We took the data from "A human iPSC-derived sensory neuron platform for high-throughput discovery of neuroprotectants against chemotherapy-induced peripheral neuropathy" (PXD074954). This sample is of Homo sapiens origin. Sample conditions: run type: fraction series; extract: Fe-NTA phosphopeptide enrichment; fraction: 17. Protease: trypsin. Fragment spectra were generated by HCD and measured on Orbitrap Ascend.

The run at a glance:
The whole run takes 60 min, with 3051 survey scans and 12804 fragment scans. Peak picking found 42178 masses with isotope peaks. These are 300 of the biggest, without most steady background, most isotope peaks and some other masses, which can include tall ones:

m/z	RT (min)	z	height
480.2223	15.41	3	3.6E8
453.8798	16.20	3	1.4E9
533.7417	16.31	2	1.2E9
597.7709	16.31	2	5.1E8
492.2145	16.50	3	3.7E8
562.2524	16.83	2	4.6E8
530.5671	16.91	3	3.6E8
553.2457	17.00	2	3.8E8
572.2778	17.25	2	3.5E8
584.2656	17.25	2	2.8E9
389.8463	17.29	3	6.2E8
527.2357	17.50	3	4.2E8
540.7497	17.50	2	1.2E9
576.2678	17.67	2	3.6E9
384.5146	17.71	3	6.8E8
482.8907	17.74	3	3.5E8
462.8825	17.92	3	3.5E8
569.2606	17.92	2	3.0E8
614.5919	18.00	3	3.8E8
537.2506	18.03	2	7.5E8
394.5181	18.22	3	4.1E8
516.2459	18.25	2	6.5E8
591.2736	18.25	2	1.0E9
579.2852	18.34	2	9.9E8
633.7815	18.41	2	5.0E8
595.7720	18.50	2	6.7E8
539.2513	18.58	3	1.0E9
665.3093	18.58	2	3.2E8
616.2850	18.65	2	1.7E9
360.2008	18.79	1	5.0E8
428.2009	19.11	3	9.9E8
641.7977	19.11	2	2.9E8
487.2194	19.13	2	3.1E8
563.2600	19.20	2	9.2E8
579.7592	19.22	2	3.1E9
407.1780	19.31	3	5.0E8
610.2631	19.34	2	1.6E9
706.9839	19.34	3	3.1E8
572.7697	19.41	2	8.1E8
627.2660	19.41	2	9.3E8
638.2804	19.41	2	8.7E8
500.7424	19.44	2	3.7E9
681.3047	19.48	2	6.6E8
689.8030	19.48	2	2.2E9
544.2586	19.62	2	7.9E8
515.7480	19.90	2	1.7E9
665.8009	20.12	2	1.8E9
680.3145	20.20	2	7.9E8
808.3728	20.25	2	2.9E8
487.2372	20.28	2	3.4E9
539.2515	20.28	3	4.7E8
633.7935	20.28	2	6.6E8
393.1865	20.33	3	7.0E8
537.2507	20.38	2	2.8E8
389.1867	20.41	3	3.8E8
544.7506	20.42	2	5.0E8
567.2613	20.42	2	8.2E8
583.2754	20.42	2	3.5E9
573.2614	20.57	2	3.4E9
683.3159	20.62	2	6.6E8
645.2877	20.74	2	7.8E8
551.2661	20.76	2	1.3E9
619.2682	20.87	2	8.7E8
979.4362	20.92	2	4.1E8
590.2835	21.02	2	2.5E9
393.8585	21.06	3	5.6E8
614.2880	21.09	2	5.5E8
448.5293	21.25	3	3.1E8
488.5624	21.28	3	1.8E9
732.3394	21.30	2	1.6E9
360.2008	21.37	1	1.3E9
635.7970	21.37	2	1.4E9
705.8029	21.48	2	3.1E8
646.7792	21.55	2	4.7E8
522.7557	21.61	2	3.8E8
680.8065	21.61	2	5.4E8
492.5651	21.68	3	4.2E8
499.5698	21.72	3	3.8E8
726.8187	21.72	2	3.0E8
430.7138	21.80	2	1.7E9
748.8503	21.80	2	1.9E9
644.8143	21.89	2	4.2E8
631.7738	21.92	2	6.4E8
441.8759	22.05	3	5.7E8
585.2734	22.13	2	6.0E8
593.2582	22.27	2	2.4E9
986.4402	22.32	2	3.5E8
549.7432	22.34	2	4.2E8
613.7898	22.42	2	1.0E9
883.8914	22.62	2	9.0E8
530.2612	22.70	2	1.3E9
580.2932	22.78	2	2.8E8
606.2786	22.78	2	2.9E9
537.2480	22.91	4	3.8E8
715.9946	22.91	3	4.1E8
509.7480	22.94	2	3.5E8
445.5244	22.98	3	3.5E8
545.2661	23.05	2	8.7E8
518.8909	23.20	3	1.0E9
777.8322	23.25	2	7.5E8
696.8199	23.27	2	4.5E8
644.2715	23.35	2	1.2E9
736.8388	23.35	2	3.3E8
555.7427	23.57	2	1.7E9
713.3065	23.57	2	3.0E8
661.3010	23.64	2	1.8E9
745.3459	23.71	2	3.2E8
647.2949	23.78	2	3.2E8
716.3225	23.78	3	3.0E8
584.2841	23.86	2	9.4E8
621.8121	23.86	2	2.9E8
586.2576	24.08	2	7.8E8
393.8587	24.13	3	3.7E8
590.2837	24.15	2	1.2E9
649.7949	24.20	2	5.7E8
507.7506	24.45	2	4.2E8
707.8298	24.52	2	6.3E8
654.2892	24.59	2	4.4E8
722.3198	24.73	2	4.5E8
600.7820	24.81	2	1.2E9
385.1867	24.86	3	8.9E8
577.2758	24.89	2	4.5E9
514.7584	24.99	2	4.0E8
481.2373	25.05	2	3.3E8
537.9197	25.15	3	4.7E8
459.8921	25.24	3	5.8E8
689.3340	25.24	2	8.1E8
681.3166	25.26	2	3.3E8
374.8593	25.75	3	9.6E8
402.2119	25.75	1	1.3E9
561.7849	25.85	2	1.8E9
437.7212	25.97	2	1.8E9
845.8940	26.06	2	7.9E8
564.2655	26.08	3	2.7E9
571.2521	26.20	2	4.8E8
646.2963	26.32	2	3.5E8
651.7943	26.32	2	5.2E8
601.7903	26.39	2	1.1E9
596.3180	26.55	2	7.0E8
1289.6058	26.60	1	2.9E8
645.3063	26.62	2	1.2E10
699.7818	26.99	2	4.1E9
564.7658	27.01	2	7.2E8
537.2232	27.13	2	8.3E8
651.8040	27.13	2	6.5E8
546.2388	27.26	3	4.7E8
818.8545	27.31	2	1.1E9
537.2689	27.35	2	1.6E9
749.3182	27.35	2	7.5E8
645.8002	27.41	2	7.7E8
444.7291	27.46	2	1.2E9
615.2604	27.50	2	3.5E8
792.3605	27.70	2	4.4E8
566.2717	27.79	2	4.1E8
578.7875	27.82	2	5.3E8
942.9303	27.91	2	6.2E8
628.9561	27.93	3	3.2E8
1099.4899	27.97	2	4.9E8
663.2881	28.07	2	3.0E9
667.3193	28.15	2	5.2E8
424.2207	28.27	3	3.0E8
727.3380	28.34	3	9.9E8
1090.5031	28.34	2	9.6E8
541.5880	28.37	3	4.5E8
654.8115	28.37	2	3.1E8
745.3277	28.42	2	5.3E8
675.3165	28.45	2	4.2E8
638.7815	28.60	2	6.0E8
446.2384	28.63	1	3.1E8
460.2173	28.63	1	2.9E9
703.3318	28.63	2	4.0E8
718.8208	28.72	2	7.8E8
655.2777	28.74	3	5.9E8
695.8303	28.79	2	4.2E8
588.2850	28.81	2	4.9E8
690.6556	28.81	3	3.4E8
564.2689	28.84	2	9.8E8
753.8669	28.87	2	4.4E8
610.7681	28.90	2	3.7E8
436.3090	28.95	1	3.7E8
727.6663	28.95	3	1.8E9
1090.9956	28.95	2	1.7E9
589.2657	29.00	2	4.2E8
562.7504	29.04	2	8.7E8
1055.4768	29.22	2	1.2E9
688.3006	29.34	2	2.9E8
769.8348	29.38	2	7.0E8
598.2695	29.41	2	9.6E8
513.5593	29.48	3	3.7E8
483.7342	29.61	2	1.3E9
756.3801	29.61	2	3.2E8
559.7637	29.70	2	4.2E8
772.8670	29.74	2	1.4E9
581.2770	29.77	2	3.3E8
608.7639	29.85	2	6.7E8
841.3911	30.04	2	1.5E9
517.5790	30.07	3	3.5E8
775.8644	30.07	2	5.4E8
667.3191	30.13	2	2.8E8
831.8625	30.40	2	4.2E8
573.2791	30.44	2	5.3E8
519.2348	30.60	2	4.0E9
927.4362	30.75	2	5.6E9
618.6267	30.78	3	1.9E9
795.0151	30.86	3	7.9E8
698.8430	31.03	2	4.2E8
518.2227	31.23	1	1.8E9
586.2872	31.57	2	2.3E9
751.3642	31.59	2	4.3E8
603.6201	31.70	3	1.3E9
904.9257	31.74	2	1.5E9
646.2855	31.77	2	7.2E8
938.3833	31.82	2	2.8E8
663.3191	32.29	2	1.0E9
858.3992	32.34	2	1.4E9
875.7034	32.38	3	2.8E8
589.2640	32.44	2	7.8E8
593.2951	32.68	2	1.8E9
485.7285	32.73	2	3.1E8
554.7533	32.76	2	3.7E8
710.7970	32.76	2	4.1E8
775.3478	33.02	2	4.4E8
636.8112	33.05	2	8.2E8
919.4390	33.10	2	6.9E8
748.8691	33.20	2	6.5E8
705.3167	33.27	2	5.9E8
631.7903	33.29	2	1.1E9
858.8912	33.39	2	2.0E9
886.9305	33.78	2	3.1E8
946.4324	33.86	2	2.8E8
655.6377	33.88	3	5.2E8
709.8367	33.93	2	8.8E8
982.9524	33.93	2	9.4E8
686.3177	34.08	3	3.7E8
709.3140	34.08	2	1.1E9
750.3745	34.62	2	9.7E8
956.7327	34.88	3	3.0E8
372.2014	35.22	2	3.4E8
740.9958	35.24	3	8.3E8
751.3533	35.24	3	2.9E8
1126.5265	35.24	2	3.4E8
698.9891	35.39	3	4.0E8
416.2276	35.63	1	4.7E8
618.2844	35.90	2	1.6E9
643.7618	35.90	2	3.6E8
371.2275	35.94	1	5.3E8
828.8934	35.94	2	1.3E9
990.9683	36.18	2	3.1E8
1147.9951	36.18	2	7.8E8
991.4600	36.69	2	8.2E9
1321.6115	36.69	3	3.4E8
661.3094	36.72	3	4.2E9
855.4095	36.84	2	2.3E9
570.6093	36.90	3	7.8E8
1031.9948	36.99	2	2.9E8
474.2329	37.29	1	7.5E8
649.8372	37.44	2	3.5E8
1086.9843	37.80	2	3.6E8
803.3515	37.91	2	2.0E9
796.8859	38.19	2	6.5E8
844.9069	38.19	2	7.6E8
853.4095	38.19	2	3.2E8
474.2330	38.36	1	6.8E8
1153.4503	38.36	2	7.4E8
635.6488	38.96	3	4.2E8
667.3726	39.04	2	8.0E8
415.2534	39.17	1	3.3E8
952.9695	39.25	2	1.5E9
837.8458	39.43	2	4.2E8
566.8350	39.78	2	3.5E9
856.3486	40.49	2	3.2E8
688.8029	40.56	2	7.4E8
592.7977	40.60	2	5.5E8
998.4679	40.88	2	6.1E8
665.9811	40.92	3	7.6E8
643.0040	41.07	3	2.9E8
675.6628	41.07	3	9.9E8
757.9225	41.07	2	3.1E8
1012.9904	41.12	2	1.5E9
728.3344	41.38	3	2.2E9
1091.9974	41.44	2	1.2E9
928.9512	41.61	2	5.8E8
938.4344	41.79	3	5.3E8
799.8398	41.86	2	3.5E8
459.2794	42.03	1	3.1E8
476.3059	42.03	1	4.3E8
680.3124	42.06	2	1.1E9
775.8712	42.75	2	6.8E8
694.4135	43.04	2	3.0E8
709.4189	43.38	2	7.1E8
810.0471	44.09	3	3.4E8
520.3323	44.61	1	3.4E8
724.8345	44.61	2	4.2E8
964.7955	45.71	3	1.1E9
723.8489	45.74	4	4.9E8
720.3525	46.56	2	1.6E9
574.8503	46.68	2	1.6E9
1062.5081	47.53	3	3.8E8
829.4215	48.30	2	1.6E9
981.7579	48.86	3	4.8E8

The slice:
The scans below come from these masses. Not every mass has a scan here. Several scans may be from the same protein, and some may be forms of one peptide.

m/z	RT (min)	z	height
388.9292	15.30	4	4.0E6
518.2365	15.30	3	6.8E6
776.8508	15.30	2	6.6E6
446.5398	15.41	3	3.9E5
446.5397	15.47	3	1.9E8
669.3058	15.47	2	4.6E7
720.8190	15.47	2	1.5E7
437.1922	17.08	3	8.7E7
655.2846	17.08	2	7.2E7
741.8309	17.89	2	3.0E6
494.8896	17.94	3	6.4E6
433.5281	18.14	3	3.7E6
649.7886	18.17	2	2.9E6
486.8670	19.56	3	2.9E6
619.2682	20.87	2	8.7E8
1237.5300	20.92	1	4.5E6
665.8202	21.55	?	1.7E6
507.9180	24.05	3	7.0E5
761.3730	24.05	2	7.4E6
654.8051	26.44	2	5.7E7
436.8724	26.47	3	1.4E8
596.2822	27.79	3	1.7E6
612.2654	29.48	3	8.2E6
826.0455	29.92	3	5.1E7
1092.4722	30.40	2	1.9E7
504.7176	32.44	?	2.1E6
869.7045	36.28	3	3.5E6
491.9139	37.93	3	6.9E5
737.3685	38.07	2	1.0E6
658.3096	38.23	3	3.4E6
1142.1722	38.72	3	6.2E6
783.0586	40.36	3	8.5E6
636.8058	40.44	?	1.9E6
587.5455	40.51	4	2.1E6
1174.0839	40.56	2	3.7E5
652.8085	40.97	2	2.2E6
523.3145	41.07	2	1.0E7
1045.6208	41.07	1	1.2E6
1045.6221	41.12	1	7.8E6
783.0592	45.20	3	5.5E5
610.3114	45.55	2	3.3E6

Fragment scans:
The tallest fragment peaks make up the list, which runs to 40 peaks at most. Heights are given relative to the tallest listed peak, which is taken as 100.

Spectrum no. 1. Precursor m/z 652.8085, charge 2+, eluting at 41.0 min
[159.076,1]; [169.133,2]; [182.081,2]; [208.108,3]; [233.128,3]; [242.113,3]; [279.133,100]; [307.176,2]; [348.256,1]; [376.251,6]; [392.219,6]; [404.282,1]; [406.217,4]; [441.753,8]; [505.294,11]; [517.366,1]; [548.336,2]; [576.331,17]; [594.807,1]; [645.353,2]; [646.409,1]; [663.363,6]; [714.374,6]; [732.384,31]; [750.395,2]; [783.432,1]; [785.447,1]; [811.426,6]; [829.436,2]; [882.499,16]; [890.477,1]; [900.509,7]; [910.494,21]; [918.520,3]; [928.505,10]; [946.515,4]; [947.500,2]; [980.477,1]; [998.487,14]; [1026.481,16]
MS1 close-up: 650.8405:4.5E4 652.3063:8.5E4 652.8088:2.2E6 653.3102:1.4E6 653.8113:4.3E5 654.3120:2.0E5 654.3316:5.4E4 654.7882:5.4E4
Sequences that fit:
1. (+304.21)-AEASS(+79.97)PVPY (confidence 99%)
Protein: Tight junction protein 1 (TJP1, Q07157)
What each peak is: y1 at 182.081, y2 at 279.133, b1 at 376.251, b2 at 505.294, b3 at 576.331, b4 at 663.363, b7 at 1026.481, b4-18 at 645.353, b5-98 at 732.384, b6-98 at 829.436, b7-98 at 928.505, a1 at 348.256, a3 at 548.336, a7 at 998.487, int AS at 159.076

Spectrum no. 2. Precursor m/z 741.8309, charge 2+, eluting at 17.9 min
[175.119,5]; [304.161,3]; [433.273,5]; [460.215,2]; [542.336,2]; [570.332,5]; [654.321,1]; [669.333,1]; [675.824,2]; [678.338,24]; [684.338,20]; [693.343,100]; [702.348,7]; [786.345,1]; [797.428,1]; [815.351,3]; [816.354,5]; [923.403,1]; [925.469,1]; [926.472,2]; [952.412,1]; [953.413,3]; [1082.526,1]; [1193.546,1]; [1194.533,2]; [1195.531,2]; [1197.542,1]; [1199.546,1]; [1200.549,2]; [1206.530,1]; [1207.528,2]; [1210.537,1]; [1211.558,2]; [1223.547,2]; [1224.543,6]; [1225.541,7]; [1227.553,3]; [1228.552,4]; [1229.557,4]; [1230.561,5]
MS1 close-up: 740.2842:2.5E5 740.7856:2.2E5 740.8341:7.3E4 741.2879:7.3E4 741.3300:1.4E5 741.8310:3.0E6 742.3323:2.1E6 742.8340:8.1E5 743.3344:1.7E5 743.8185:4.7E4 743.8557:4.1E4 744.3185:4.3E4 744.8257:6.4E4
Sequences that fit:
1. (+304.21)-QHPEES(+79.97)SER (confidence 45%)
2. (+304.21)-QHPEESS(+79.97)ER (confidence 45%)
Protein: Tight junction protein 1 (TJP1, Q07157)
What each peak is for the leading candidate: y1 at 175.119, y2 at 304.161, b1 at 433.273, b2 at 570.332, b5 at 925.469, y4-98 at 460.215, y7-98 at 815.351, y8-98 at 952.412, a2 at 542.336

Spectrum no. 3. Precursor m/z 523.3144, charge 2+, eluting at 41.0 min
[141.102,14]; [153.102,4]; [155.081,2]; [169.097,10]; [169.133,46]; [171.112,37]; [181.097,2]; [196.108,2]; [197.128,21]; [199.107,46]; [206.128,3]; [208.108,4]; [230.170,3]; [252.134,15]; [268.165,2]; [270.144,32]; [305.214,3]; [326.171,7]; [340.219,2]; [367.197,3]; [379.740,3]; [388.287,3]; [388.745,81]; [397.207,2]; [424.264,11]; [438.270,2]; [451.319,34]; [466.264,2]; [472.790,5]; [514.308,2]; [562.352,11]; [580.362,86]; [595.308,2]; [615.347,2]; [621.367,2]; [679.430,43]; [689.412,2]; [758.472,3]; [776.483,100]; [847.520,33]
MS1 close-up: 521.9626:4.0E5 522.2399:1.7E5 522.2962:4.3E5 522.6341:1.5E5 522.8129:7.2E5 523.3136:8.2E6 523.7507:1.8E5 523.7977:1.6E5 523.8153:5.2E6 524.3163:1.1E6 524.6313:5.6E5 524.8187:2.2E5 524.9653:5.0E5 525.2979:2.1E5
Sequences that fit:
1. (+42.01)-APVGVEK(+304.21) (confidence 95%)
Protein: Cytoplasmic dynein 1 light intermediate chain 2 (DYNC1LI2, O43237)
What each peak is: y1 at 451.319, y2 at 580.362, y3 at 679.430, b4 at 367.197, b5 at 466.264, b6 at 595.308, y2-18 at 562.352, a5 at 438.270, p-18^2 at 514.308, tag ion at 305.214

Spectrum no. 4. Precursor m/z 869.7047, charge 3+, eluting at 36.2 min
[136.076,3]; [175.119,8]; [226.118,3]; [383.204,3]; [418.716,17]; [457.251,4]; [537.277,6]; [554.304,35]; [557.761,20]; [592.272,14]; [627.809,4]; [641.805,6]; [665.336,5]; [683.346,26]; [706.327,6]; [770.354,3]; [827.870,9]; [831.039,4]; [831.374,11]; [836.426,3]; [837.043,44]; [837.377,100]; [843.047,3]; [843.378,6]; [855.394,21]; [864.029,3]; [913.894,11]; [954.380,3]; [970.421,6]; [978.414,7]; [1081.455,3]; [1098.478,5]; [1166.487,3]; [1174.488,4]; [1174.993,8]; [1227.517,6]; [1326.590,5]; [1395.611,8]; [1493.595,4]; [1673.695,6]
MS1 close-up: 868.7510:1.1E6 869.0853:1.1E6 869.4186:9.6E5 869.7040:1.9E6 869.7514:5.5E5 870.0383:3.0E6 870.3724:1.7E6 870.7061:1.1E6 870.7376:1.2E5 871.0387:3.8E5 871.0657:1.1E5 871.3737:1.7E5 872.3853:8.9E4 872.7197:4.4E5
Sequences that fit:
1. (+304.21)-MREDYDS(+79.97)VEQDGDEPGPQR (confidence 99%)
Protein: RNA-binding protein 8A (RBM8A, Q9Y5S9)
What each peak is: y1 at 175.119, y4 at 457.251, y5 at 554.304, y6 at 683.346, y8 at 855.394, y9 at 970.421, y10 at 1098.478, y11 at 1227.517, y12 at 1326.590, y13 at 1493.595, b4 at 836.426, b4^2 at 418.716, b6^2 at 557.761, y3-17 at 383.204, y5-17 at 537.277, y6-18 at 665.336, y8-18 at 837.377, y10-17 at 1081.455, y13-98 at 1395.611, y15-98 at 1673.695, b7-98^2 at 592.272, b8-98^2 at 641.805, b9-98^2 at 706.327, b10-98^2 at 770.354, b11-98^2 at 827.870, b13-98^2 at 913.894, b14-98^2 at 978.414, p-98^3 at 837.043, p-17^3 at 864.029, int PQ at 226.118, imm(Y) at 136.076

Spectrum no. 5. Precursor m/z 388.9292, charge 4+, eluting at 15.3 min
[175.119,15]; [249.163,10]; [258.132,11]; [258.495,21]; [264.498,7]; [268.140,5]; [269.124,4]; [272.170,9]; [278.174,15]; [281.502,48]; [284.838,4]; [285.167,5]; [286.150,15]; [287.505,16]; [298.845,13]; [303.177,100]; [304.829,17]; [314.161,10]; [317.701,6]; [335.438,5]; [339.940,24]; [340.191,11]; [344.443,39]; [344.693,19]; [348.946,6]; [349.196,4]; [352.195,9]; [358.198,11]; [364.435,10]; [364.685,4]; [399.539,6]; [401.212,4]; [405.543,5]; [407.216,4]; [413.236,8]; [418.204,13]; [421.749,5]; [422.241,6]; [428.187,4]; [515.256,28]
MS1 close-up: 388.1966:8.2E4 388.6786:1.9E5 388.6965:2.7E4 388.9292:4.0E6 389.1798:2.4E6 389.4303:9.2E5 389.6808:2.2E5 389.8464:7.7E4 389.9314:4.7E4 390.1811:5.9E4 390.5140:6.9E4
Sequences that fit:
1. (+304.21)-S(+79.97)RSRS(+79.97)PDQR (confidence 50%)
2. (+304.21)-SRS(+79.97)RS(+79.97)PDQR (confidence 35%)
3. (+304.21)-S(+79.97)RS(+79.97)RSPDQR (confidence 15%)
Protein: Tight junction protein 1 (TJP1, Q07157)
What each peak is for the leading candidate: y1 at 175.119, y2 at 303.177, y3 at 418.204, y4 at 515.256, y4^2 at 258.132, y2-18 at 285.167, y2-17 at 286.150, p-98^4 at 364.435, p-98^4 M+1 at 364.685

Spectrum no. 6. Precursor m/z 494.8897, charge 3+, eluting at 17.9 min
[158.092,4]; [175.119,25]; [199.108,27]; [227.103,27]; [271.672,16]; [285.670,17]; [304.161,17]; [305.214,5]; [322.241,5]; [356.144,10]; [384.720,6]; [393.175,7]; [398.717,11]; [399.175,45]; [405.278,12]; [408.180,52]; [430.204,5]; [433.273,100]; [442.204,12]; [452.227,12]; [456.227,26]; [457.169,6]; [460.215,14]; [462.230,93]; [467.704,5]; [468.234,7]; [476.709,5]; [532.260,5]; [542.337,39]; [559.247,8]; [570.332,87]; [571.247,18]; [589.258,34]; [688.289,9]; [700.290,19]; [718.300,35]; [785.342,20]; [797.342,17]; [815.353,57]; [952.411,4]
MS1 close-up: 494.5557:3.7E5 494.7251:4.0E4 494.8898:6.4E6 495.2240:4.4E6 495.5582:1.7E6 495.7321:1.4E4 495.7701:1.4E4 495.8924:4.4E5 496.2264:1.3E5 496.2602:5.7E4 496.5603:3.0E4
Sequences that fit:
1. (+304.21)-QHPEESS(+79.97)ER (confidence 70%)
2. (+304.21)-QHPEES(+79.97)SER (confidence 30%)
Protein: Tight junction protein 1 (TJP1, Q07157)
What each peak is for the leading candidate: y1 at 175.119, y2 at 304.161, y7^2 at 457.169, b1 at 433.273, b2 at 570.332, b2^2 at 285.670, b4^2 at 398.717, y1-17 at 158.092, y4-98 at 460.215, y5-98 at 589.258, y6-98 at 718.300, y7-98 at 815.353, y7-98^2 at 408.180, y8-98 at 952.411, y8-98^2 at 476.709, a1 at 405.278, a2 at 542.337, p-98^3 at 462.230, int PE-28 at 199.108, int PE at 227.103, int PEE at 356.144, tag ion at 305.214

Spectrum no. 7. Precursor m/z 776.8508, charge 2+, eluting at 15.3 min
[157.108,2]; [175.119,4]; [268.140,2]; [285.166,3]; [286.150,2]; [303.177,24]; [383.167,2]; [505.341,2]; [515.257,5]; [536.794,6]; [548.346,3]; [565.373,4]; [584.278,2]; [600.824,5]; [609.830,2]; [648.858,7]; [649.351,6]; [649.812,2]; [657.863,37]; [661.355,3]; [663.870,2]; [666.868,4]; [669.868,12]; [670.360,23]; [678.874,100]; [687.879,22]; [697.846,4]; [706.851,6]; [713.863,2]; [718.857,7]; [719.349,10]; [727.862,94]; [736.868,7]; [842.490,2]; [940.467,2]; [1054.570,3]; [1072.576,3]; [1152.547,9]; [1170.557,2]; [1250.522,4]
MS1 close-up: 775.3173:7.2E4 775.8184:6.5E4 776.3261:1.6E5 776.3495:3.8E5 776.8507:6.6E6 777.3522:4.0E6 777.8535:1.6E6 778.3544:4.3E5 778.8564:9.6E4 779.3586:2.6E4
Sequences that fit:
1. (+304.21)-SRS(+79.97)RS(+79.97)PDQR (confidence 90%)
2. (+304.21)-S(+79.97)RSRS(+79.97)PDQR (confidence 5%)
Protein: Tight junction protein 1 (TJP1, Q07157)
What each peak is for the leading candidate: y1 at 175.119, y2 at 303.177, y4 at 515.257, b2 at 548.346, b7 at 1250.522, y1-18 at 157.108, y2-18 at 285.166, y2-17 at 286.150, y5-98 at 584.278, b5-98 at 940.467, b7-98 at 1152.547, p-98^2 at 727.862

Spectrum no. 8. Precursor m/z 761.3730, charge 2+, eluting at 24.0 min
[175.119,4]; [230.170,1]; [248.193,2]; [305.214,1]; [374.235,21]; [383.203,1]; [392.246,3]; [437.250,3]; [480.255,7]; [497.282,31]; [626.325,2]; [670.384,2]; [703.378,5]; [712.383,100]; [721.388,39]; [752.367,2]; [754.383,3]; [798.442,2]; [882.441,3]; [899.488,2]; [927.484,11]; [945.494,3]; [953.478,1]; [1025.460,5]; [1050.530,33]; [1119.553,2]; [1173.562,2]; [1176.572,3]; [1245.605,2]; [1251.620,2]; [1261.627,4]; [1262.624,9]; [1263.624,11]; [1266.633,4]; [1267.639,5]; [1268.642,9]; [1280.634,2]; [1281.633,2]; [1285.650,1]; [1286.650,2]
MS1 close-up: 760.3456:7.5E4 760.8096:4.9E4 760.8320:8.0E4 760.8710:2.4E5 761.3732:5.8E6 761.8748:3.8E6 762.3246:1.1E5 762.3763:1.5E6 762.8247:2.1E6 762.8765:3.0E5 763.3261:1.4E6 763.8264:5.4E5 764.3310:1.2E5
Sequences that fit:
1. (+304.21)-S(+79.97)PAQQEPPQR (confidence 99%)
Protein: AF4/FMR2 family member 1 (AFF1, P51825)
What each peak is: y1 at 175.119, y4 at 497.282, y5 at 626.325, y6 at 754.383, y7 at 882.441, y8 at 953.478, y9 at 1050.530, b6 at 1025.460, y3-17 at 383.203, y4-17 at 480.255, b4-98 at 670.384, b5-98 at 798.442, b6-98 at 927.484, p-98^2 at 712.383, p-18^2 at 752.367, tag ion at 305.214

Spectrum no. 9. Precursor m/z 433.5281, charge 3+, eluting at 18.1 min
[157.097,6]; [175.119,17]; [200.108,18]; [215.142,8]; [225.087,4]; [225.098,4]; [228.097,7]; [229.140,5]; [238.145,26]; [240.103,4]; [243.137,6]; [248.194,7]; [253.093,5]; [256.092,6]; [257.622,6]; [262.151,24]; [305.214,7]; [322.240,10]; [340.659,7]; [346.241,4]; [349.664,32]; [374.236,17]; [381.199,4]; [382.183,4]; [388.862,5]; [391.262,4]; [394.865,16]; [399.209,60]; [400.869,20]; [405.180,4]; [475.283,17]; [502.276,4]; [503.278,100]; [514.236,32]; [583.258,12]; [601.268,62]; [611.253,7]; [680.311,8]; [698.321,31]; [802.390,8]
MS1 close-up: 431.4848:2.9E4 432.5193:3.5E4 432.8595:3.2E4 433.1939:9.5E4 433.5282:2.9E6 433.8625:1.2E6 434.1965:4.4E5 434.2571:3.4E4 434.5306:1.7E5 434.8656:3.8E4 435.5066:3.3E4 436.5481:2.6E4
Sequences that fit:
1. (+304.21)-S(+79.97)EPSDHSR (confidence 99%)
Protein: Tight junction protein 1 (TJP1, Q07157)
What each peak is: y1 at 175.119, y2 at 262.151, y3 at 399.209, y3^2 at 200.108, y4 at 514.236, y4^2 at 257.622, y5 at 601.268, y6^2 at 349.664, y3-18 at 381.199, y3-17 at 382.183, y5-18 at 583.258, y6-18^2 at 340.659, y7-18^2 at 405.180, b2-98 at 503.278, b5-98 at 802.390, p-98^3 at 400.869, int HS at 225.098, int DH at 253.093, tag ion at 305.214

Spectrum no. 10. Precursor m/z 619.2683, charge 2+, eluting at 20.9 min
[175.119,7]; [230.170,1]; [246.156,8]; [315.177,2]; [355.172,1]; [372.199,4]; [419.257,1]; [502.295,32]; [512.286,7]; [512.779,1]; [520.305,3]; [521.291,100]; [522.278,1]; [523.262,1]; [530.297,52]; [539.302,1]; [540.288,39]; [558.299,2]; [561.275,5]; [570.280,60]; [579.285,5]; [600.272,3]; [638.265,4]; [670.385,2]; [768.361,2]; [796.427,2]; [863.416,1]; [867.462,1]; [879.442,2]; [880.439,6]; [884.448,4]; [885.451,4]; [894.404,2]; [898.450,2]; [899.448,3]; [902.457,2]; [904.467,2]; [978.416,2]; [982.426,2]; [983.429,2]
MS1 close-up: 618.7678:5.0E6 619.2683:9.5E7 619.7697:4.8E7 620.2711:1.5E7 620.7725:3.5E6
Sequences that fit:
1. (+304.21)-GGT(+79.97)PAGS(+79.97)AR (confidence 99%)
Protein: Isoform LCRMP-4 of Dihydropyrimidinase-related protein 3 (DPYSL3, Q14195-2) (or a close relative)
What each peak is: y1 at 175.119, y2 at 246.156, y6 at 638.265, b2 at 419.257, b3 at 600.272, b5 at 768.361, y3-98 at 315.177, y4-98 at 372.199, y6-98 at 540.288, b3-98 at 502.295, b5-98 at 670.385, b7-98 at 894.404, p-98^2 at 570.280

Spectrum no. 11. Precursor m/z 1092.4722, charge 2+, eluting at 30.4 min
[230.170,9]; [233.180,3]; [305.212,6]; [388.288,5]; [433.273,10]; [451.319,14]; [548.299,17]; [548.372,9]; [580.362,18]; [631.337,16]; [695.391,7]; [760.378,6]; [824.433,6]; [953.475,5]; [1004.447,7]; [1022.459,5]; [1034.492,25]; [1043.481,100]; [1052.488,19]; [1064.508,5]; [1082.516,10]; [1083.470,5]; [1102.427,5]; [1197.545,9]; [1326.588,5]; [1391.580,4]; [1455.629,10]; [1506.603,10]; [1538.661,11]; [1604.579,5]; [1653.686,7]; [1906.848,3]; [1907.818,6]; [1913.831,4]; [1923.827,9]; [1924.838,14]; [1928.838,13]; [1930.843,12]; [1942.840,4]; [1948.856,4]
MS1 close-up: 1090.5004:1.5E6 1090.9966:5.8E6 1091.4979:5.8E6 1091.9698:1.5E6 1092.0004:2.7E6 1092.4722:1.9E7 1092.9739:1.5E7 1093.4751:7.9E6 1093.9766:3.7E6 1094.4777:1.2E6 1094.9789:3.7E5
Sequences that fit:
1. (+304.21)-QDT(+79.97)EEDEEEDEK(+304.21) (confidence 99%)
Protein: Nuclear migration protein nudC (NUDC, Q9Y266)
What each peak is: y1 at 451.319, y2 at 580.362, y3 at 695.391, y4 at 824.433, y5 at 953.475, y6 at 1082.516, y7 at 1197.545, y8 at 1326.588, y9 at 1455.629, b1 at 433.273, b2 at 548.299, b6 at 1102.427, b10 at 1604.579, y6-18 at 1064.508, y10-98 at 1538.661, y11-98 at 1653.686, b3-98 at 631.337, b4-98 at 760.378, b6-98 at 1004.447, b9-98 at 1391.580, b10-98 at 1506.603, p-98^2 at 1043.481, p-18^2 at 1083.470, tag ion at 305.212

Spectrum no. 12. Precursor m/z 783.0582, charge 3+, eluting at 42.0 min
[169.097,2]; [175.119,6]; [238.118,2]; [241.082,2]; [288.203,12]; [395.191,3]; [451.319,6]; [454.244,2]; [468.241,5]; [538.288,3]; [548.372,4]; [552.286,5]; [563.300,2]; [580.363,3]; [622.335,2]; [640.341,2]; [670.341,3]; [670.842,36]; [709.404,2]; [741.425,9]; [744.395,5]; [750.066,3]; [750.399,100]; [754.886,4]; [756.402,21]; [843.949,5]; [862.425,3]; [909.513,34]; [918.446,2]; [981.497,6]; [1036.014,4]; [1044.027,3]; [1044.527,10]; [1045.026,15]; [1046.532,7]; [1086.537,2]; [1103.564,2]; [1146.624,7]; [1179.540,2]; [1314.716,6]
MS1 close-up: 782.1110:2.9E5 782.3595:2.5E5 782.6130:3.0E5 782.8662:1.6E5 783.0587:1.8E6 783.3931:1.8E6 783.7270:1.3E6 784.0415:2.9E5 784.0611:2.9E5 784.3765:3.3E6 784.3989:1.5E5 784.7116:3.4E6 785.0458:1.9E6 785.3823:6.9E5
Sequences that fit:
1. (+304.21)-EESREPAPAS(+79.97)PAPAGVEIR (confidence 90%)
Protein: Isoform LCRMP-4 of Dihydropyrimidinase-related protein 3 (DPYSL3, Q14195-2)
What each peak is: y1 at 175.119, y2 at 288.203, y7 at 741.425, y9 at 909.513, b2 at 563.300, b5^2 at 468.241, b7 at 1103.564, b7^2 at 552.286, y12-98 at 1146.624, y14-98 at 1314.716, y17-98^2 at 843.949, b5-17 at 918.446, b7-17 at 1086.537, b10-98^2 at 670.842, b12-98^2 at 754.886, b17-98^2 at 981.497, a3 at 622.335, p-98^3 at 750.399, int PA at 169.097, int EPAP at 395.191, int REPA at 454.244

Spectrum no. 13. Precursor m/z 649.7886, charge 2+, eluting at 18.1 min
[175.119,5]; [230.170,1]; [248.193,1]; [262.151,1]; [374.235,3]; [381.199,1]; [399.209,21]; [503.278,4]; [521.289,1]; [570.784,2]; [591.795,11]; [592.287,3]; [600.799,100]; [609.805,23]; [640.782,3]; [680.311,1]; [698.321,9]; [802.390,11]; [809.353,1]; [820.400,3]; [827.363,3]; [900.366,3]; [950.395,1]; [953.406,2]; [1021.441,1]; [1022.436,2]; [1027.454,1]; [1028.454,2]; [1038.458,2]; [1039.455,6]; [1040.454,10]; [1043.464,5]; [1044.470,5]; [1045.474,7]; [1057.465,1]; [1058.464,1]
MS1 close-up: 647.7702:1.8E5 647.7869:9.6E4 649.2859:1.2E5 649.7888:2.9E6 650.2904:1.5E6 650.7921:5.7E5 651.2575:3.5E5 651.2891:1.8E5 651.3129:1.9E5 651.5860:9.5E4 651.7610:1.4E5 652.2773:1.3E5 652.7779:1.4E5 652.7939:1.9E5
Same neutral mass as scan 9, in a different charge state and at about the same time. Shared peaks include scan 9's y1, y2 and y3.
Sequences that fit:
1. (+304.21)-S(+79.97)EPSDHSR (confidence 98%)
Protein: Tight junction protein 1 (TJP1, Q07157)
What each peak is: y1 at 175.119, y2 at 262.151, y3 at 399.209, y7 at 827.363, b5 at 900.366, y3-18 at 381.199, y7-18 at 809.353, b2-98 at 503.278, b5-98 at 802.390, p-98^2 at 600.799, p-18^2 at 640.782

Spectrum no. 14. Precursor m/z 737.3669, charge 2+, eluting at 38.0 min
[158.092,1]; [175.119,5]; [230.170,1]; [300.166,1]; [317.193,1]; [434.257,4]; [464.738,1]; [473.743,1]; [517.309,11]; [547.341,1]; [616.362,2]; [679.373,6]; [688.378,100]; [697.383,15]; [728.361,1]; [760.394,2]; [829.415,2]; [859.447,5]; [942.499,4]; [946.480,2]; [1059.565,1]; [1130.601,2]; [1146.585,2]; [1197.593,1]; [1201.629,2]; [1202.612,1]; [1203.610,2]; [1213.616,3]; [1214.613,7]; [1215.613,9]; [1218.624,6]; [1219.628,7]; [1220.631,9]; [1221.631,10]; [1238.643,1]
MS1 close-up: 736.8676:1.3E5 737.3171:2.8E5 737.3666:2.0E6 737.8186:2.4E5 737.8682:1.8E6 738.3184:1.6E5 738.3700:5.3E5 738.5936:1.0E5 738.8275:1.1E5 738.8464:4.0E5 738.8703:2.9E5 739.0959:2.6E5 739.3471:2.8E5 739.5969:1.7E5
Sequences that fit:
1. (+304.21)-EIS(+79.97)QDSLAAR (confidence 99%)
Protein: Tight junction protein 1 (TJP1, Q07157)
What each peak is: y1 at 175.119, y3 at 317.193, y5 at 517.309, y7 at 760.394, b1 at 434.257, b2 at 547.341, y1-17 at 158.092, y3-17 at 300.166, y8-98 at 829.415, y9-98 at 942.499, b3-98 at 616.362, b5-98 at 859.447, b6-98 at 946.480, b7-98 at 1059.565, b8-98 at 1130.601, b9-98 at 1201.629, p-98^2 at 688.378, p-18^2 at 728.361

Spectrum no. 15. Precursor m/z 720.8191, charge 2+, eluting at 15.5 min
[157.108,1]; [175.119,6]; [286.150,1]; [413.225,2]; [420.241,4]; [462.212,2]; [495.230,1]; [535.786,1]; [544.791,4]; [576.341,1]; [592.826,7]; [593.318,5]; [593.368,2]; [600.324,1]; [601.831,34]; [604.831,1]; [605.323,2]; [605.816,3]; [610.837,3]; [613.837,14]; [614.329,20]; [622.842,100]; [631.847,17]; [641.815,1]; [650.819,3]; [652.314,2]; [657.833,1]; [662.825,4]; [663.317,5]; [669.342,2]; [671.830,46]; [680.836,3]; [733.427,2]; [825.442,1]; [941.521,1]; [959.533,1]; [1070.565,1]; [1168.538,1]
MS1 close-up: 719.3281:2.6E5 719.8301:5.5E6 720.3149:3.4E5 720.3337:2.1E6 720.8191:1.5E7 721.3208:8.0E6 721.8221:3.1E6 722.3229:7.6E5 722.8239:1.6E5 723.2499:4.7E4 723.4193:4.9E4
Sequences that fit:
1. (+304.21)-DRS(+79.97)AS(+79.97)RER (confidence 75%)
2. another sequence or form (confidence 25%)
Protein: Tight junction protein 1 (TJP1, Q07157), if the peptide is right
What each peak is: y1 at 175.119, b1 at 420.241, b2 at 576.341, y1-18 at 157.108, y2-18 at 286.150, y5-98 at 600.324, y7-98^2 at 462.212, b7-98 at 1168.538, p-98^2 at 671.830

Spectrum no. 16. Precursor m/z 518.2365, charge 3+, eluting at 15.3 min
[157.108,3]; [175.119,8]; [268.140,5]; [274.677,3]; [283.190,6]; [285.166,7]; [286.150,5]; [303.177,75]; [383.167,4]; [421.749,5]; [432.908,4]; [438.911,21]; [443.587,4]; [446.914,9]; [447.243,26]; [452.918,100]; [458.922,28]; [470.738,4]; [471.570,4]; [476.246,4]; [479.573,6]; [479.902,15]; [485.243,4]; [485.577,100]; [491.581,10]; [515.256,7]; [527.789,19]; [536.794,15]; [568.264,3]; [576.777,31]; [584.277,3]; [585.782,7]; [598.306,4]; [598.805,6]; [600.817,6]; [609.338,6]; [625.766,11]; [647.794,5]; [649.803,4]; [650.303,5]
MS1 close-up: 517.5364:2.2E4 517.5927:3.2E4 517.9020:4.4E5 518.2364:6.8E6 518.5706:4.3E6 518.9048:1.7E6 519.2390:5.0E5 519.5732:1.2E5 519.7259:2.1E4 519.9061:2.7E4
The same neutral mass as scan 7, in a different charge state and at about the same time. The peaks in common include scan 7's y1, y2 and y4.
Sequences that fit:
1. (+304.21)-SRS(+79.97)RS(+79.97)PDQR (confidence 60%)
2. (+304.21)-S(+79.97)RSRS(+79.97)PDQR (confidence 35%)
3. (+304.21)-S(+79.97)RS(+79.97)RSPDQR (confidence 5%)
Protein: Tight junction protein 1 (TJP1, Q07157)
What each peak is for the leading candidate: y1 at 175.119, y2 at 303.177, y4 at 515.256, b2^2 at 274.677, b7^2 at 625.766, y1-18 at 157.108, y2-18 at 285.166, y2-17 at 286.150, y5-98 at 584.277, b5-98^2 at 470.738, b7-98^2 at 576.777, p-98^3 at 485.577

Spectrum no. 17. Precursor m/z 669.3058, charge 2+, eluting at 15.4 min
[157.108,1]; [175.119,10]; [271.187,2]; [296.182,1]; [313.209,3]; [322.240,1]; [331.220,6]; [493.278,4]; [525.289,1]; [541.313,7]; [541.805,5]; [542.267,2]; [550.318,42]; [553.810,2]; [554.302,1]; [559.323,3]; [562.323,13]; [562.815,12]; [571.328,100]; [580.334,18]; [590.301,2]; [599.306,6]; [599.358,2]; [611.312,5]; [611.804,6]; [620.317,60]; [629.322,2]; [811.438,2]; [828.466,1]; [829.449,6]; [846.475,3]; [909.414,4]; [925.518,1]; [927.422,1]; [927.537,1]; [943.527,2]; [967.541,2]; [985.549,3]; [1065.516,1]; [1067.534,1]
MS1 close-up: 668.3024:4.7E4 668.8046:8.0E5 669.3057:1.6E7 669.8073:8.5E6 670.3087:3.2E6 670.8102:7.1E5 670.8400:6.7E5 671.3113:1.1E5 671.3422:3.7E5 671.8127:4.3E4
Sequences that fit:
1. (+304.21)-S(+79.97)RS(+79.97)PDRR (confidence 90%)
Protein: RNA-binding protein 8A (RBM8A, Q9Y5S9)
What each peak is: y1 at 175.119, y2 at 331.220, y1-18 at 157.108, y2-18 at 313.209, y4-18 at 525.289, b5-98 at 909.414, b6-98 at 1065.516, p-98^2 at 620.317

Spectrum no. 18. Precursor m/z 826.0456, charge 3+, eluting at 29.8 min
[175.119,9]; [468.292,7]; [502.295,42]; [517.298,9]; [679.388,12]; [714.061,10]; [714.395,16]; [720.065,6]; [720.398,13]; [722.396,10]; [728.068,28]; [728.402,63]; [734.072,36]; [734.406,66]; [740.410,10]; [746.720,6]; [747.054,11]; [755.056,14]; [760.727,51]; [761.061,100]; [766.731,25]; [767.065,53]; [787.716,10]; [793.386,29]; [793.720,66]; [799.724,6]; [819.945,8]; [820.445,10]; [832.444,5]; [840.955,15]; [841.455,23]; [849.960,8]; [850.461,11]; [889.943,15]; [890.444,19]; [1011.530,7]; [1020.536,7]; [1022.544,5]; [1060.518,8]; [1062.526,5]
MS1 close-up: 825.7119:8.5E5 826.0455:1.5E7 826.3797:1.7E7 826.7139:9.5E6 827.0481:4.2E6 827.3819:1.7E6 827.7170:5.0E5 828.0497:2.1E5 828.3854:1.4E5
Sequences that fit:
1. (+304.21)-GGT(+79.97)PAGS(+79.97)ARGS(+79.97)PTRPNPPVR (confidence 70%)
2. (+304.21)-GGT(+79.97)PAGSARGS(+79.97)PT(+79.97)RPNPPVR (confidence 10%)
3. another sequence or form (confidence 20%)
Protein: Isoform LCRMP-4 of Dihydropyrimidinase-related protein 3 (DPYSL3, Q14195-2) (or a close relative)
What each peak is for the leading candidate: y1 at 175.119, y4 at 468.292, y6 at 679.388, y9^2 at 517.298, y17-98^2 at 889.943, b3-98 at 502.295, p-98^3 at 793.386, p-98^3 M+1 at 793.720, y17-98^2 M+1 at 890.444

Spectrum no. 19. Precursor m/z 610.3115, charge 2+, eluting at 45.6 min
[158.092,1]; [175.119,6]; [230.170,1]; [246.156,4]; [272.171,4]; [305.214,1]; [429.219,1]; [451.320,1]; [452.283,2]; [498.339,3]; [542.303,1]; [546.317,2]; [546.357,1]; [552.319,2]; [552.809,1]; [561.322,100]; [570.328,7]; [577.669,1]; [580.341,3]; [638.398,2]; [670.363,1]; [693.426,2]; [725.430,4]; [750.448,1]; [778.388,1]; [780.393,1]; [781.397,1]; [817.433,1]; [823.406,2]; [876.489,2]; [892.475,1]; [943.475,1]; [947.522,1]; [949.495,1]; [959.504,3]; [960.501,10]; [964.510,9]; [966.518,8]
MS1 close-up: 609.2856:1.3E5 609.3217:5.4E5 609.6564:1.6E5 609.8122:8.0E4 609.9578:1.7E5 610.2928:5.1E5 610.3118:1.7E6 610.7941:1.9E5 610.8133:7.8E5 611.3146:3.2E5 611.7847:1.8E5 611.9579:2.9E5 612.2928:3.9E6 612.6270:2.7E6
Sequences that fit:
1. (+304.21)-FQLGGS(+79.97)AR (confidence 99%)
Protein: UPF0696 protein C11orf68 (C11orf68, Q9H3H3)
What each peak is: y1 at 175.119, y2 at 246.156, b1 at 452.283, b2 at 580.341, b3 at 693.426, b4 at 750.448, y1-17 at 158.092, y5-98 at 429.219, y6-98 at 542.303, y7-98 at 670.363, b6-98 at 876.489, b7-98 at 947.522, p-98^2 at 561.322, tag ion at 305.214

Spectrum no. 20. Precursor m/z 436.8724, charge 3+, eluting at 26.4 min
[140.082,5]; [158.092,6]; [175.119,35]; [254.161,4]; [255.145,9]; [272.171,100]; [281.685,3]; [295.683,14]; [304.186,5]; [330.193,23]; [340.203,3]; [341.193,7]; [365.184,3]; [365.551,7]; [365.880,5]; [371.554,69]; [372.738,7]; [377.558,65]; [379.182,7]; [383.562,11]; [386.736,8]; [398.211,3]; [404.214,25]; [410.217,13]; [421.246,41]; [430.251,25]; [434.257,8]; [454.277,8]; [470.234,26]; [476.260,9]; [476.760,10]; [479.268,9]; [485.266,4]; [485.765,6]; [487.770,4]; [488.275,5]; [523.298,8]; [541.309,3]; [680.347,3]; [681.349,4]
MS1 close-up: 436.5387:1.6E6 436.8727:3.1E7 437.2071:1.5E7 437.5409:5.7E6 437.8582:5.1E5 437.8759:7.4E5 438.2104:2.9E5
Sequences that fit:
1. (+304.21)-ERS(+79.97)LS(+79.97)PR (confidence 99%)
Protein: Tight junction protein 1 (TJP1, Q07157)
What each peak is: y1 at 175.119, y2 at 272.171, b1 at 434.257, b2^2 at 295.683, b3^2 at 379.182, y1-17 at 158.092, y2-18 at 254.161, y2-17 at 255.145, y3-98 at 341.193, y4-98 at 454.277, b3-98^2 at 330.193, b4-98^2 at 386.736, b5-98^2 at 470.234, p-98^3 at 404.214

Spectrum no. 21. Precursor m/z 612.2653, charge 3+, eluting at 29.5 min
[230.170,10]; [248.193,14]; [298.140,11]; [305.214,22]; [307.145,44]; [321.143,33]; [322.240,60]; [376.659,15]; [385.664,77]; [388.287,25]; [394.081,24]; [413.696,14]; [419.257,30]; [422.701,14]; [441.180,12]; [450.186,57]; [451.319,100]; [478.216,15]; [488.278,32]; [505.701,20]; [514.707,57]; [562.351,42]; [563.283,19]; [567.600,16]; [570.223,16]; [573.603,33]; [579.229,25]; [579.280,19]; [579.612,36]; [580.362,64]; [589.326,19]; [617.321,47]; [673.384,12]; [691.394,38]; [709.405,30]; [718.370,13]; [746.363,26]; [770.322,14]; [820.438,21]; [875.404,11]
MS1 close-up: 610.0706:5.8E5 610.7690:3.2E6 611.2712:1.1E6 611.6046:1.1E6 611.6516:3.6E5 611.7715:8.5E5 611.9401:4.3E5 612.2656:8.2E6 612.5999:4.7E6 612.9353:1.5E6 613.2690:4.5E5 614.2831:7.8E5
Sequences that fit: unknown

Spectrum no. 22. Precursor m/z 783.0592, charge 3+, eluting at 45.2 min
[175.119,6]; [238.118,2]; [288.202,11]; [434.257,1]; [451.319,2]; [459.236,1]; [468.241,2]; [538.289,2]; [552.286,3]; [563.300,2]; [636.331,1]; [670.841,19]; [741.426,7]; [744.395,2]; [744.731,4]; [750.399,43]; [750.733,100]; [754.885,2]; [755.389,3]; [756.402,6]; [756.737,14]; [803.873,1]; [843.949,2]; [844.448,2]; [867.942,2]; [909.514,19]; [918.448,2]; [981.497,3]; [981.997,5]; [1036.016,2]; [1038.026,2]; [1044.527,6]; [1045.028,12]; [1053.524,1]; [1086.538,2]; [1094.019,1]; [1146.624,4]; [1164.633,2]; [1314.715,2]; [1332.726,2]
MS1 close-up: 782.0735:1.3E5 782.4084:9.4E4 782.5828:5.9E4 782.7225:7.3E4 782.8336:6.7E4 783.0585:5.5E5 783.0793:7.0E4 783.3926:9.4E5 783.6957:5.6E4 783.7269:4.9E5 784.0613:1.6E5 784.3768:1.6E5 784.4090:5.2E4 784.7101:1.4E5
The same precursor as scan 12, but 3 min later. Shared peaks include that scan's b2, b5^2, b7^2, y1, y2, y7 and y9.
Sequences that fit:
1. (+304.21)-EESREPAPAS(+79.97)PAPAGVEIR (confidence 99%)
Protein: Isoform LCRMP-4 of Dihydropyrimidinase-related protein 3 (DPYSL3, Q14195-2)
What each peak is: y1 at 175.119, y2 at 288.202, y7 at 741.426, y9 at 909.514, b1 at 434.257, b2 at 563.300, b5^2 at 468.241, b7^2 at 552.286, b9^2 at 636.331, b12^2 at 803.873, y12-98 at 1146.624, y14-98 at 1314.715, y17-98^2 at 843.949, b5-17 at 918.448, b5-18^2 at 459.236, b7-17 at 1086.538, b10-98^2 at 670.841, b12-98^2 at 754.885, b17-98^2 at 981.497, p-98^3 at 750.399, p-98^3 M+1 at 750.733, b12-98^2 M+1 at 755.389, y17-98^2 M+1 at 844.448, b17-98^2 M+1 at 981.997

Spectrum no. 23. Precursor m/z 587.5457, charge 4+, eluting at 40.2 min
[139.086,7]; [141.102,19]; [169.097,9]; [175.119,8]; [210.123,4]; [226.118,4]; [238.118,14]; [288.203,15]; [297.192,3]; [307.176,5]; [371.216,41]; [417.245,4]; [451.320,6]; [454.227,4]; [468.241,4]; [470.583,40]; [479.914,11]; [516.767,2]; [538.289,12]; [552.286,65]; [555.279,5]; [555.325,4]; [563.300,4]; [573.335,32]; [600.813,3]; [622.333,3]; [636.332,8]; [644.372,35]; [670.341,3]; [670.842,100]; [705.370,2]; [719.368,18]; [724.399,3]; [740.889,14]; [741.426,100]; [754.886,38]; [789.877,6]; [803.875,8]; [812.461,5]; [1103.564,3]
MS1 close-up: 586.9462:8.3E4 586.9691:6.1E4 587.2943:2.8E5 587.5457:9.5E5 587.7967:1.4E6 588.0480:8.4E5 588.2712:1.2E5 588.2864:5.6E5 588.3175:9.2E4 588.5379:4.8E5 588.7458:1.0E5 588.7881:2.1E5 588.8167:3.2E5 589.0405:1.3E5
Same neutral mass as scan 12, at another charge, but 2 min earlier. Shared peaks include scan 12's b2, b5^2, b7, b7^2, y1, y2 and y7.
Sequences that fit:
1. (+304.21)-EESREPAPAS(+79.97)PAPAGVEIR (confidence 99%)
Protein: Isoform LCRMP-4 of Dihydropyrimidinase-related protein 3 (DPYSL3, Q14195-2)
What each peak is: y1 at 175.119, y2 at 288.203, y3 at 417.245, y5 at 573.335, y6 at 644.372, y7 at 741.426, y7^2 at 371.216, y8 at 812.461, b2 at 563.300, b5^2 at 468.241, b6^2 at 516.767, b7 at 1103.564, b7^2 at 552.286, b8^2 at 600.813, b9^2 at 636.332, b12^2 at 803.875, y5-18 at 555.325, y7-17 at 724.399, b10-98^2 at 670.842, b11-98^2 at 719.368, b12-98^2 at 754.886, a3 at 622.333, int PA-28 at 141.102, int PA at 169.097, int PAG at 226.118, int PAGVE at 454.227

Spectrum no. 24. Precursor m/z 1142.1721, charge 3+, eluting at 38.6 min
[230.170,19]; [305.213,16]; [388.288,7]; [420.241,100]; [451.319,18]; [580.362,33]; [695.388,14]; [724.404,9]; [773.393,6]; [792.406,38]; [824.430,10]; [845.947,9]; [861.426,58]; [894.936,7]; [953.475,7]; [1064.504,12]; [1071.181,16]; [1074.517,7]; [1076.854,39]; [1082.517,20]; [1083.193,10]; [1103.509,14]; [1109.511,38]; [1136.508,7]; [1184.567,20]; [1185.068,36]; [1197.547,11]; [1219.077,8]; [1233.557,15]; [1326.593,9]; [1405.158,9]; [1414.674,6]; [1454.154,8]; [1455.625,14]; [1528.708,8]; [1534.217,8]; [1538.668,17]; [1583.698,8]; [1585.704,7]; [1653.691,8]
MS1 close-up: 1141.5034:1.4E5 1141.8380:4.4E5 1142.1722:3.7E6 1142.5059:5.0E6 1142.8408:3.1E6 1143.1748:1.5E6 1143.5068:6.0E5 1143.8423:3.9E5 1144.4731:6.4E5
Relative to scan 11, the neutral mass is about 1240.56 Da heavier. Recurring here: that scan's y2, y3, y4, y5, y6, y7, y8 and y9.
Sequences that fit:
1. (+304.21)-N(+0.98)GS(+79.97)LDSPGK(+304.21)QDT(+79.97)EEDEEEDEK(+304.21) (confidence 90%)
Protein: Nuclear migration protein nudC (NUDC, Q9Y266)
What each peak is: y1 at 451.319, y2 at 580.362, y3 at 695.388, y4 at 824.430, y5 at 953.475, y6 at 1082.517, y7 at 1197.547, y8 at 1326.593, y9 at 1455.625, y15^2 at 1233.557, b1 at 420.241, b9^2 at 773.393, b11^2 at 894.936, y6-18 at 1064.504, y10-98 at 1538.668, y11-98 at 1653.691, y15-98^2 at 1184.567, y20-98^2 at 1454.154, b6-98 at 861.426, b9-98^2 at 724.404, b11-98^2 at 845.947, p-98^3 at 1109.511, tag ion at 305.213, y15-98^2 M+1 at 1185.068

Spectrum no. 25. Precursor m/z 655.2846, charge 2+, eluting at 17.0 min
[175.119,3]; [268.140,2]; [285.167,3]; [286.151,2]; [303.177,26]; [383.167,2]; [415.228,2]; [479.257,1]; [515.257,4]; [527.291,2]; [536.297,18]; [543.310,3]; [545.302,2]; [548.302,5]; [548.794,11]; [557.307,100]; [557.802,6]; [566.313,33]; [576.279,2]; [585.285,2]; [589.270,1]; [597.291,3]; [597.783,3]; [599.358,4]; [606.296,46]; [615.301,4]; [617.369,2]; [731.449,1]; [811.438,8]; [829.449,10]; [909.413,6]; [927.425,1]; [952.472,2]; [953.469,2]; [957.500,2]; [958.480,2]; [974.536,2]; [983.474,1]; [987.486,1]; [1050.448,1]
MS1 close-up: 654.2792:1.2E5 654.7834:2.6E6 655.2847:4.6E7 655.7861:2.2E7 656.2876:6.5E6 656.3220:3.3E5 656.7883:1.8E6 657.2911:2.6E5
Compared with scan 7, this peptide measures about 243.13 Da lighter. Recurring here: scan 7's y1, y2 and y4.
Sequences that fit:
1. (+304.21)-S(+79.97)RS(+79.97)PDQR (confidence 98%)
Protein: Tight junction protein 1 (TJP1, Q07157)
What each peak is: y1 at 175.119, y2 at 303.177, y4 at 515.257, y2-18 at 285.167, y2-17 at 286.151, b5-98 at 909.413, p-98^2 at 606.296

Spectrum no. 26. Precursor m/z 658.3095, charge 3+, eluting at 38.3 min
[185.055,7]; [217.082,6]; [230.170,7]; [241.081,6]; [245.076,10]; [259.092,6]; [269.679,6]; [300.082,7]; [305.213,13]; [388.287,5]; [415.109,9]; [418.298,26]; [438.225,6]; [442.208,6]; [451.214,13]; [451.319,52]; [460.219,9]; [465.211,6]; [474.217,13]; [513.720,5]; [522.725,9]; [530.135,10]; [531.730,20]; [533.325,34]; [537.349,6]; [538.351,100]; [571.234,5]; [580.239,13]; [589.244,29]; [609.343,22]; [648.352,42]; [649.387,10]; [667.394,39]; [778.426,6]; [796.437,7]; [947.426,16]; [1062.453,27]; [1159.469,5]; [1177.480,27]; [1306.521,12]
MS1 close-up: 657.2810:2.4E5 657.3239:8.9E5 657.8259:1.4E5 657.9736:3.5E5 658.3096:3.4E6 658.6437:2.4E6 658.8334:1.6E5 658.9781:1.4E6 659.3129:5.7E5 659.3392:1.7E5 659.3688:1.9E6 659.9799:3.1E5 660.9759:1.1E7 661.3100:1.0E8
Sequences that fit:
1. (+304.21)-LDDDS(-18.01)DDDEESK(+304.21) (confidence 75%)
2. (+304.21)-LDDDSD(-18.01)DDEESK(+304.21) (confidence 5%)
3. (+304.21)-LDDD(-18.01)SDDDEESK(+304.21) (confidence 5%)
Protein: Isoform 2 of Splicing factor, suppressor of white-apricot homolog (SFSWAP, Q12872-2) (or a close relative)
What each peak is for the leading candidate: y1 at 451.319, y2 at 538.351, y2^2 at 269.679, y3 at 667.394, y4 at 796.437, b1 at 418.298, b2 at 533.325, b3 at 648.352, b6 at 947.426, b7 at 1062.453, b8 at 1177.480, b9 at 1306.521, y3-18 at 649.387, y4-18 at 778.426, b8-18 at 1159.469, int DS(-18.01) at 185.055, int ES at 217.082, int EE-18 at 241.081, int DE at 245.076, int EE at 259.092, int DDS(-18.01) at 300.082, int DDDS(-18.01) at 415.109, tag ion at 305.213

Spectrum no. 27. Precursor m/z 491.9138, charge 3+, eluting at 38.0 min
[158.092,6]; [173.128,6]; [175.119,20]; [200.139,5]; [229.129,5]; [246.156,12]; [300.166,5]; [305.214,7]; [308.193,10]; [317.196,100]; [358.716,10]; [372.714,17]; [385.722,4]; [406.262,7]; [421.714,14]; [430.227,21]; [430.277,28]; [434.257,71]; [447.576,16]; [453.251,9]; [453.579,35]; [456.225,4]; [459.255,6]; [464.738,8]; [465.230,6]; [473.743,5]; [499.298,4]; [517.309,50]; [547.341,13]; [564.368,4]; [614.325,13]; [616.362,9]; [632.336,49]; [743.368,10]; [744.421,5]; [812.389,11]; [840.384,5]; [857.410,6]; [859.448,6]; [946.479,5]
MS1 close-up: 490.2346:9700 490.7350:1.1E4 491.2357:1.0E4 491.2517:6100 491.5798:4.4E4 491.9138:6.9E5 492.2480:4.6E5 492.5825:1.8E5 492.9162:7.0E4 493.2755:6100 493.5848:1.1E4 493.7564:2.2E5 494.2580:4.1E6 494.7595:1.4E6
The same neutral mass as scan 14, in a different charge state and at about the same time. Shared peaks include that scan's b1, b2, y1, y3 and y5.
Sequences that fit:
1. (+304.21)-EIS(+79.97)QDSLAAR (confidence 99%)
Protein: Tight junction protein 1 (TJP1, Q07157)
What each peak is: y1 at 175.119, y2 at 246.156, y3 at 317.196, y4 at 430.277, y5 at 517.309, y6 at 632.336, b1 at 434.257, b2 at 547.341, y1-17 at 158.092, y2-17 at 229.129, y3-17 at 300.166, y5-18 at 499.298, y6-18 at 614.325, y7-17 at 743.368, b3-98 at 616.362, b4-98 at 744.421, b5-98 at 859.448, b6-98 at 946.479, a1 at 406.262, p-98^3 at 459.255, tag ion at 305.214

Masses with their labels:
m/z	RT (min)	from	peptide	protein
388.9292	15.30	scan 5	(+304.21)-S(+79.97)RSRS(+79.97)PDQR (site uncertain)	TJP1
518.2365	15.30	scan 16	(+304.21)-SRS(+79.97)RS(+79.97)PDQR (site uncertain)	TJP1
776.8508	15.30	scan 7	(+304.21)-SRS(+79.97)RS(+79.97)PDQR (site uncertain)	TJP1
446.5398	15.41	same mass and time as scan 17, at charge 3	(+304.21)-S(+79.97)RS(+79.97)PDRR	RBM8A
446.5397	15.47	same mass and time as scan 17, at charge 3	(+304.21)-S(+79.97)RS(+79.97)PDRR	RBM8A
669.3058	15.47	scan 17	(+304.21)-S(+79.97)RS(+79.97)PDRR	RBM8A
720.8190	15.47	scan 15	(+304.21)-DRS(+79.97)AS(+79.97)RER (uncertain)	TJP1, if the peptide is right
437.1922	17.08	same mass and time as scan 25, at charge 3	(+304.21)-S(+79.97)RS(+79.97)PDQR	TJP1
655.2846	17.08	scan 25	(+304.21)-S(+79.97)RS(+79.97)PDQR	TJP1
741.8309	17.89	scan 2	(+304.21)-QHPEES(+79.97)SER (site uncertain)	TJP1
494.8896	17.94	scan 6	(+304.21)-QHPEESS(+79.97)ER (site uncertain)	TJP1
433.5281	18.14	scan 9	(+304.21)-S(+79.97)EPSDHSR	TJP1
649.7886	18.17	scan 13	(+304.21)-S(+79.97)EPSDHSR	TJP1
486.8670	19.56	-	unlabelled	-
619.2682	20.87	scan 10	(+304.21)-GGT(+79.97)PAGS(+79.97)AR	DPYSL3 (or a close relative)
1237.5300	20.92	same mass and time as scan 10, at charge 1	(+304.21)-GGT(+79.97)PAGS(+79.97)AR	DPYSL3 (or a close relative)
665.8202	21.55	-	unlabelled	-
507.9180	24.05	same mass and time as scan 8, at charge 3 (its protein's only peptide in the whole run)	(+304.21)-S(+79.97)PAQQEPPQR	AFF1 (rests on one peptide)
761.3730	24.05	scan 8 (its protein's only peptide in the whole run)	(+304.21)-S(+79.97)PAQQEPPQR	AFF1 (rests on one peptide)
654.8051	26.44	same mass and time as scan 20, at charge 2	(+304.21)-ERS(+79.97)LS(+79.97)PR	TJP1
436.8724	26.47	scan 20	(+304.21)-ERS(+79.97)LS(+79.97)PR	TJP1
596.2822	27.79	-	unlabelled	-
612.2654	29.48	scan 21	unlabelled	-
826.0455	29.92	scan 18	(+304.21)-GGT(+79.97)PAGS(+79.97)ARGS(+79.97)PTRPNPPVR (site uncertain)	DPYSL3 (or a close relative)
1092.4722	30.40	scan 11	(+304.21)-QDT(+79.97)EEDEEEDEK(+304.21)	NUDC
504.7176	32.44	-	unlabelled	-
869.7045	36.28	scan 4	(+304.21)-MREDYDS(+79.97)VEQDGDEPGPQR	RBM8A
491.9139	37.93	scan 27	(+304.21)-EIS(+79.97)QDSLAAR	TJP1
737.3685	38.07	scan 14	(+304.21)-EIS(+79.97)QDSLAAR	TJP1
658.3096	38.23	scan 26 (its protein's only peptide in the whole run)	(+304.21)-LDDDS(-18.01)DDDEESK(+304.21) (site uncertain)	SFSWAP (or a close relative) (rests on one peptide)
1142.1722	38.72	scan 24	(+304.21)-N(+0.98)GS(+79.97)LDSPGK(+304.21)QDT(+79.97)EEDEEEDEK(+304.21)	NUDC
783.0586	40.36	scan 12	(+304.21)-EESREPAPAS(+79.97)PAPAGVEIR	DPYSL3
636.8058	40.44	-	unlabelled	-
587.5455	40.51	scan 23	(+304.21)-EESREPAPAS(+79.97)PAPAGVEIR	DPYSL3
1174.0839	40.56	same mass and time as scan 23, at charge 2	(+304.21)-EESREPAPAS(+79.97)PAPAGVEIR	DPYSL3
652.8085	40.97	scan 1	(+304.21)-AEASS(+79.97)PVPY	TJP1
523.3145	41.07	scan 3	(+42.01)-APVGVEK(+304.21)	DYNC1LI2
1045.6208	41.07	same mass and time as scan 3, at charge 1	(+42.01)-APVGVEK(+304.21)	DYNC1LI2
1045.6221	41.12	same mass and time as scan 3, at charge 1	(+42.01)-APVGVEK(+304.21)	DYNC1LI2
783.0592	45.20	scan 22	(+304.21)-EESREPAPAS(+79.97)PAPAGVEIR	DPYSL3
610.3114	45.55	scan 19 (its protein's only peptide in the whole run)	(+304.21)-FQLGGS(+79.97)AR	C11orf68 (rests on one peptide)

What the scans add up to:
- Scans 1, 2, 5, 6, 7, 9, 13, 14, 16, 20, 25 and 27: 7 peptides of Tight junction protein 1 (TJP1, Q07157). These scans cover residues 164-170, 210-219, 311-327, 923-931 and 1118-1126 of its 1748 residues. Scan 15 may belong here too.
- Scans 4 and 17: 2 peptides of RNA-binding protein 8A (RBM8A, Q9Y5S9). These scans cover residues 50-68 and 166-172 of its 174 residues.
- Scans 10, 12, 18, 22 and 23: 3 peptides of Isoform LCRMP-4 of Dihydropyrimidinase-related protein 3 (DPYSL3, Q14195-2). These scans cover residues 93-111 and 626-645 of its 684 residues. 2 of the peptides could also come from a close relative.
- Scans 11 and 24: 2 peptides of Nuclear migration protein nudC (NUDC, Q9Y266). These scans cover residues 134-154 of its 331 residues.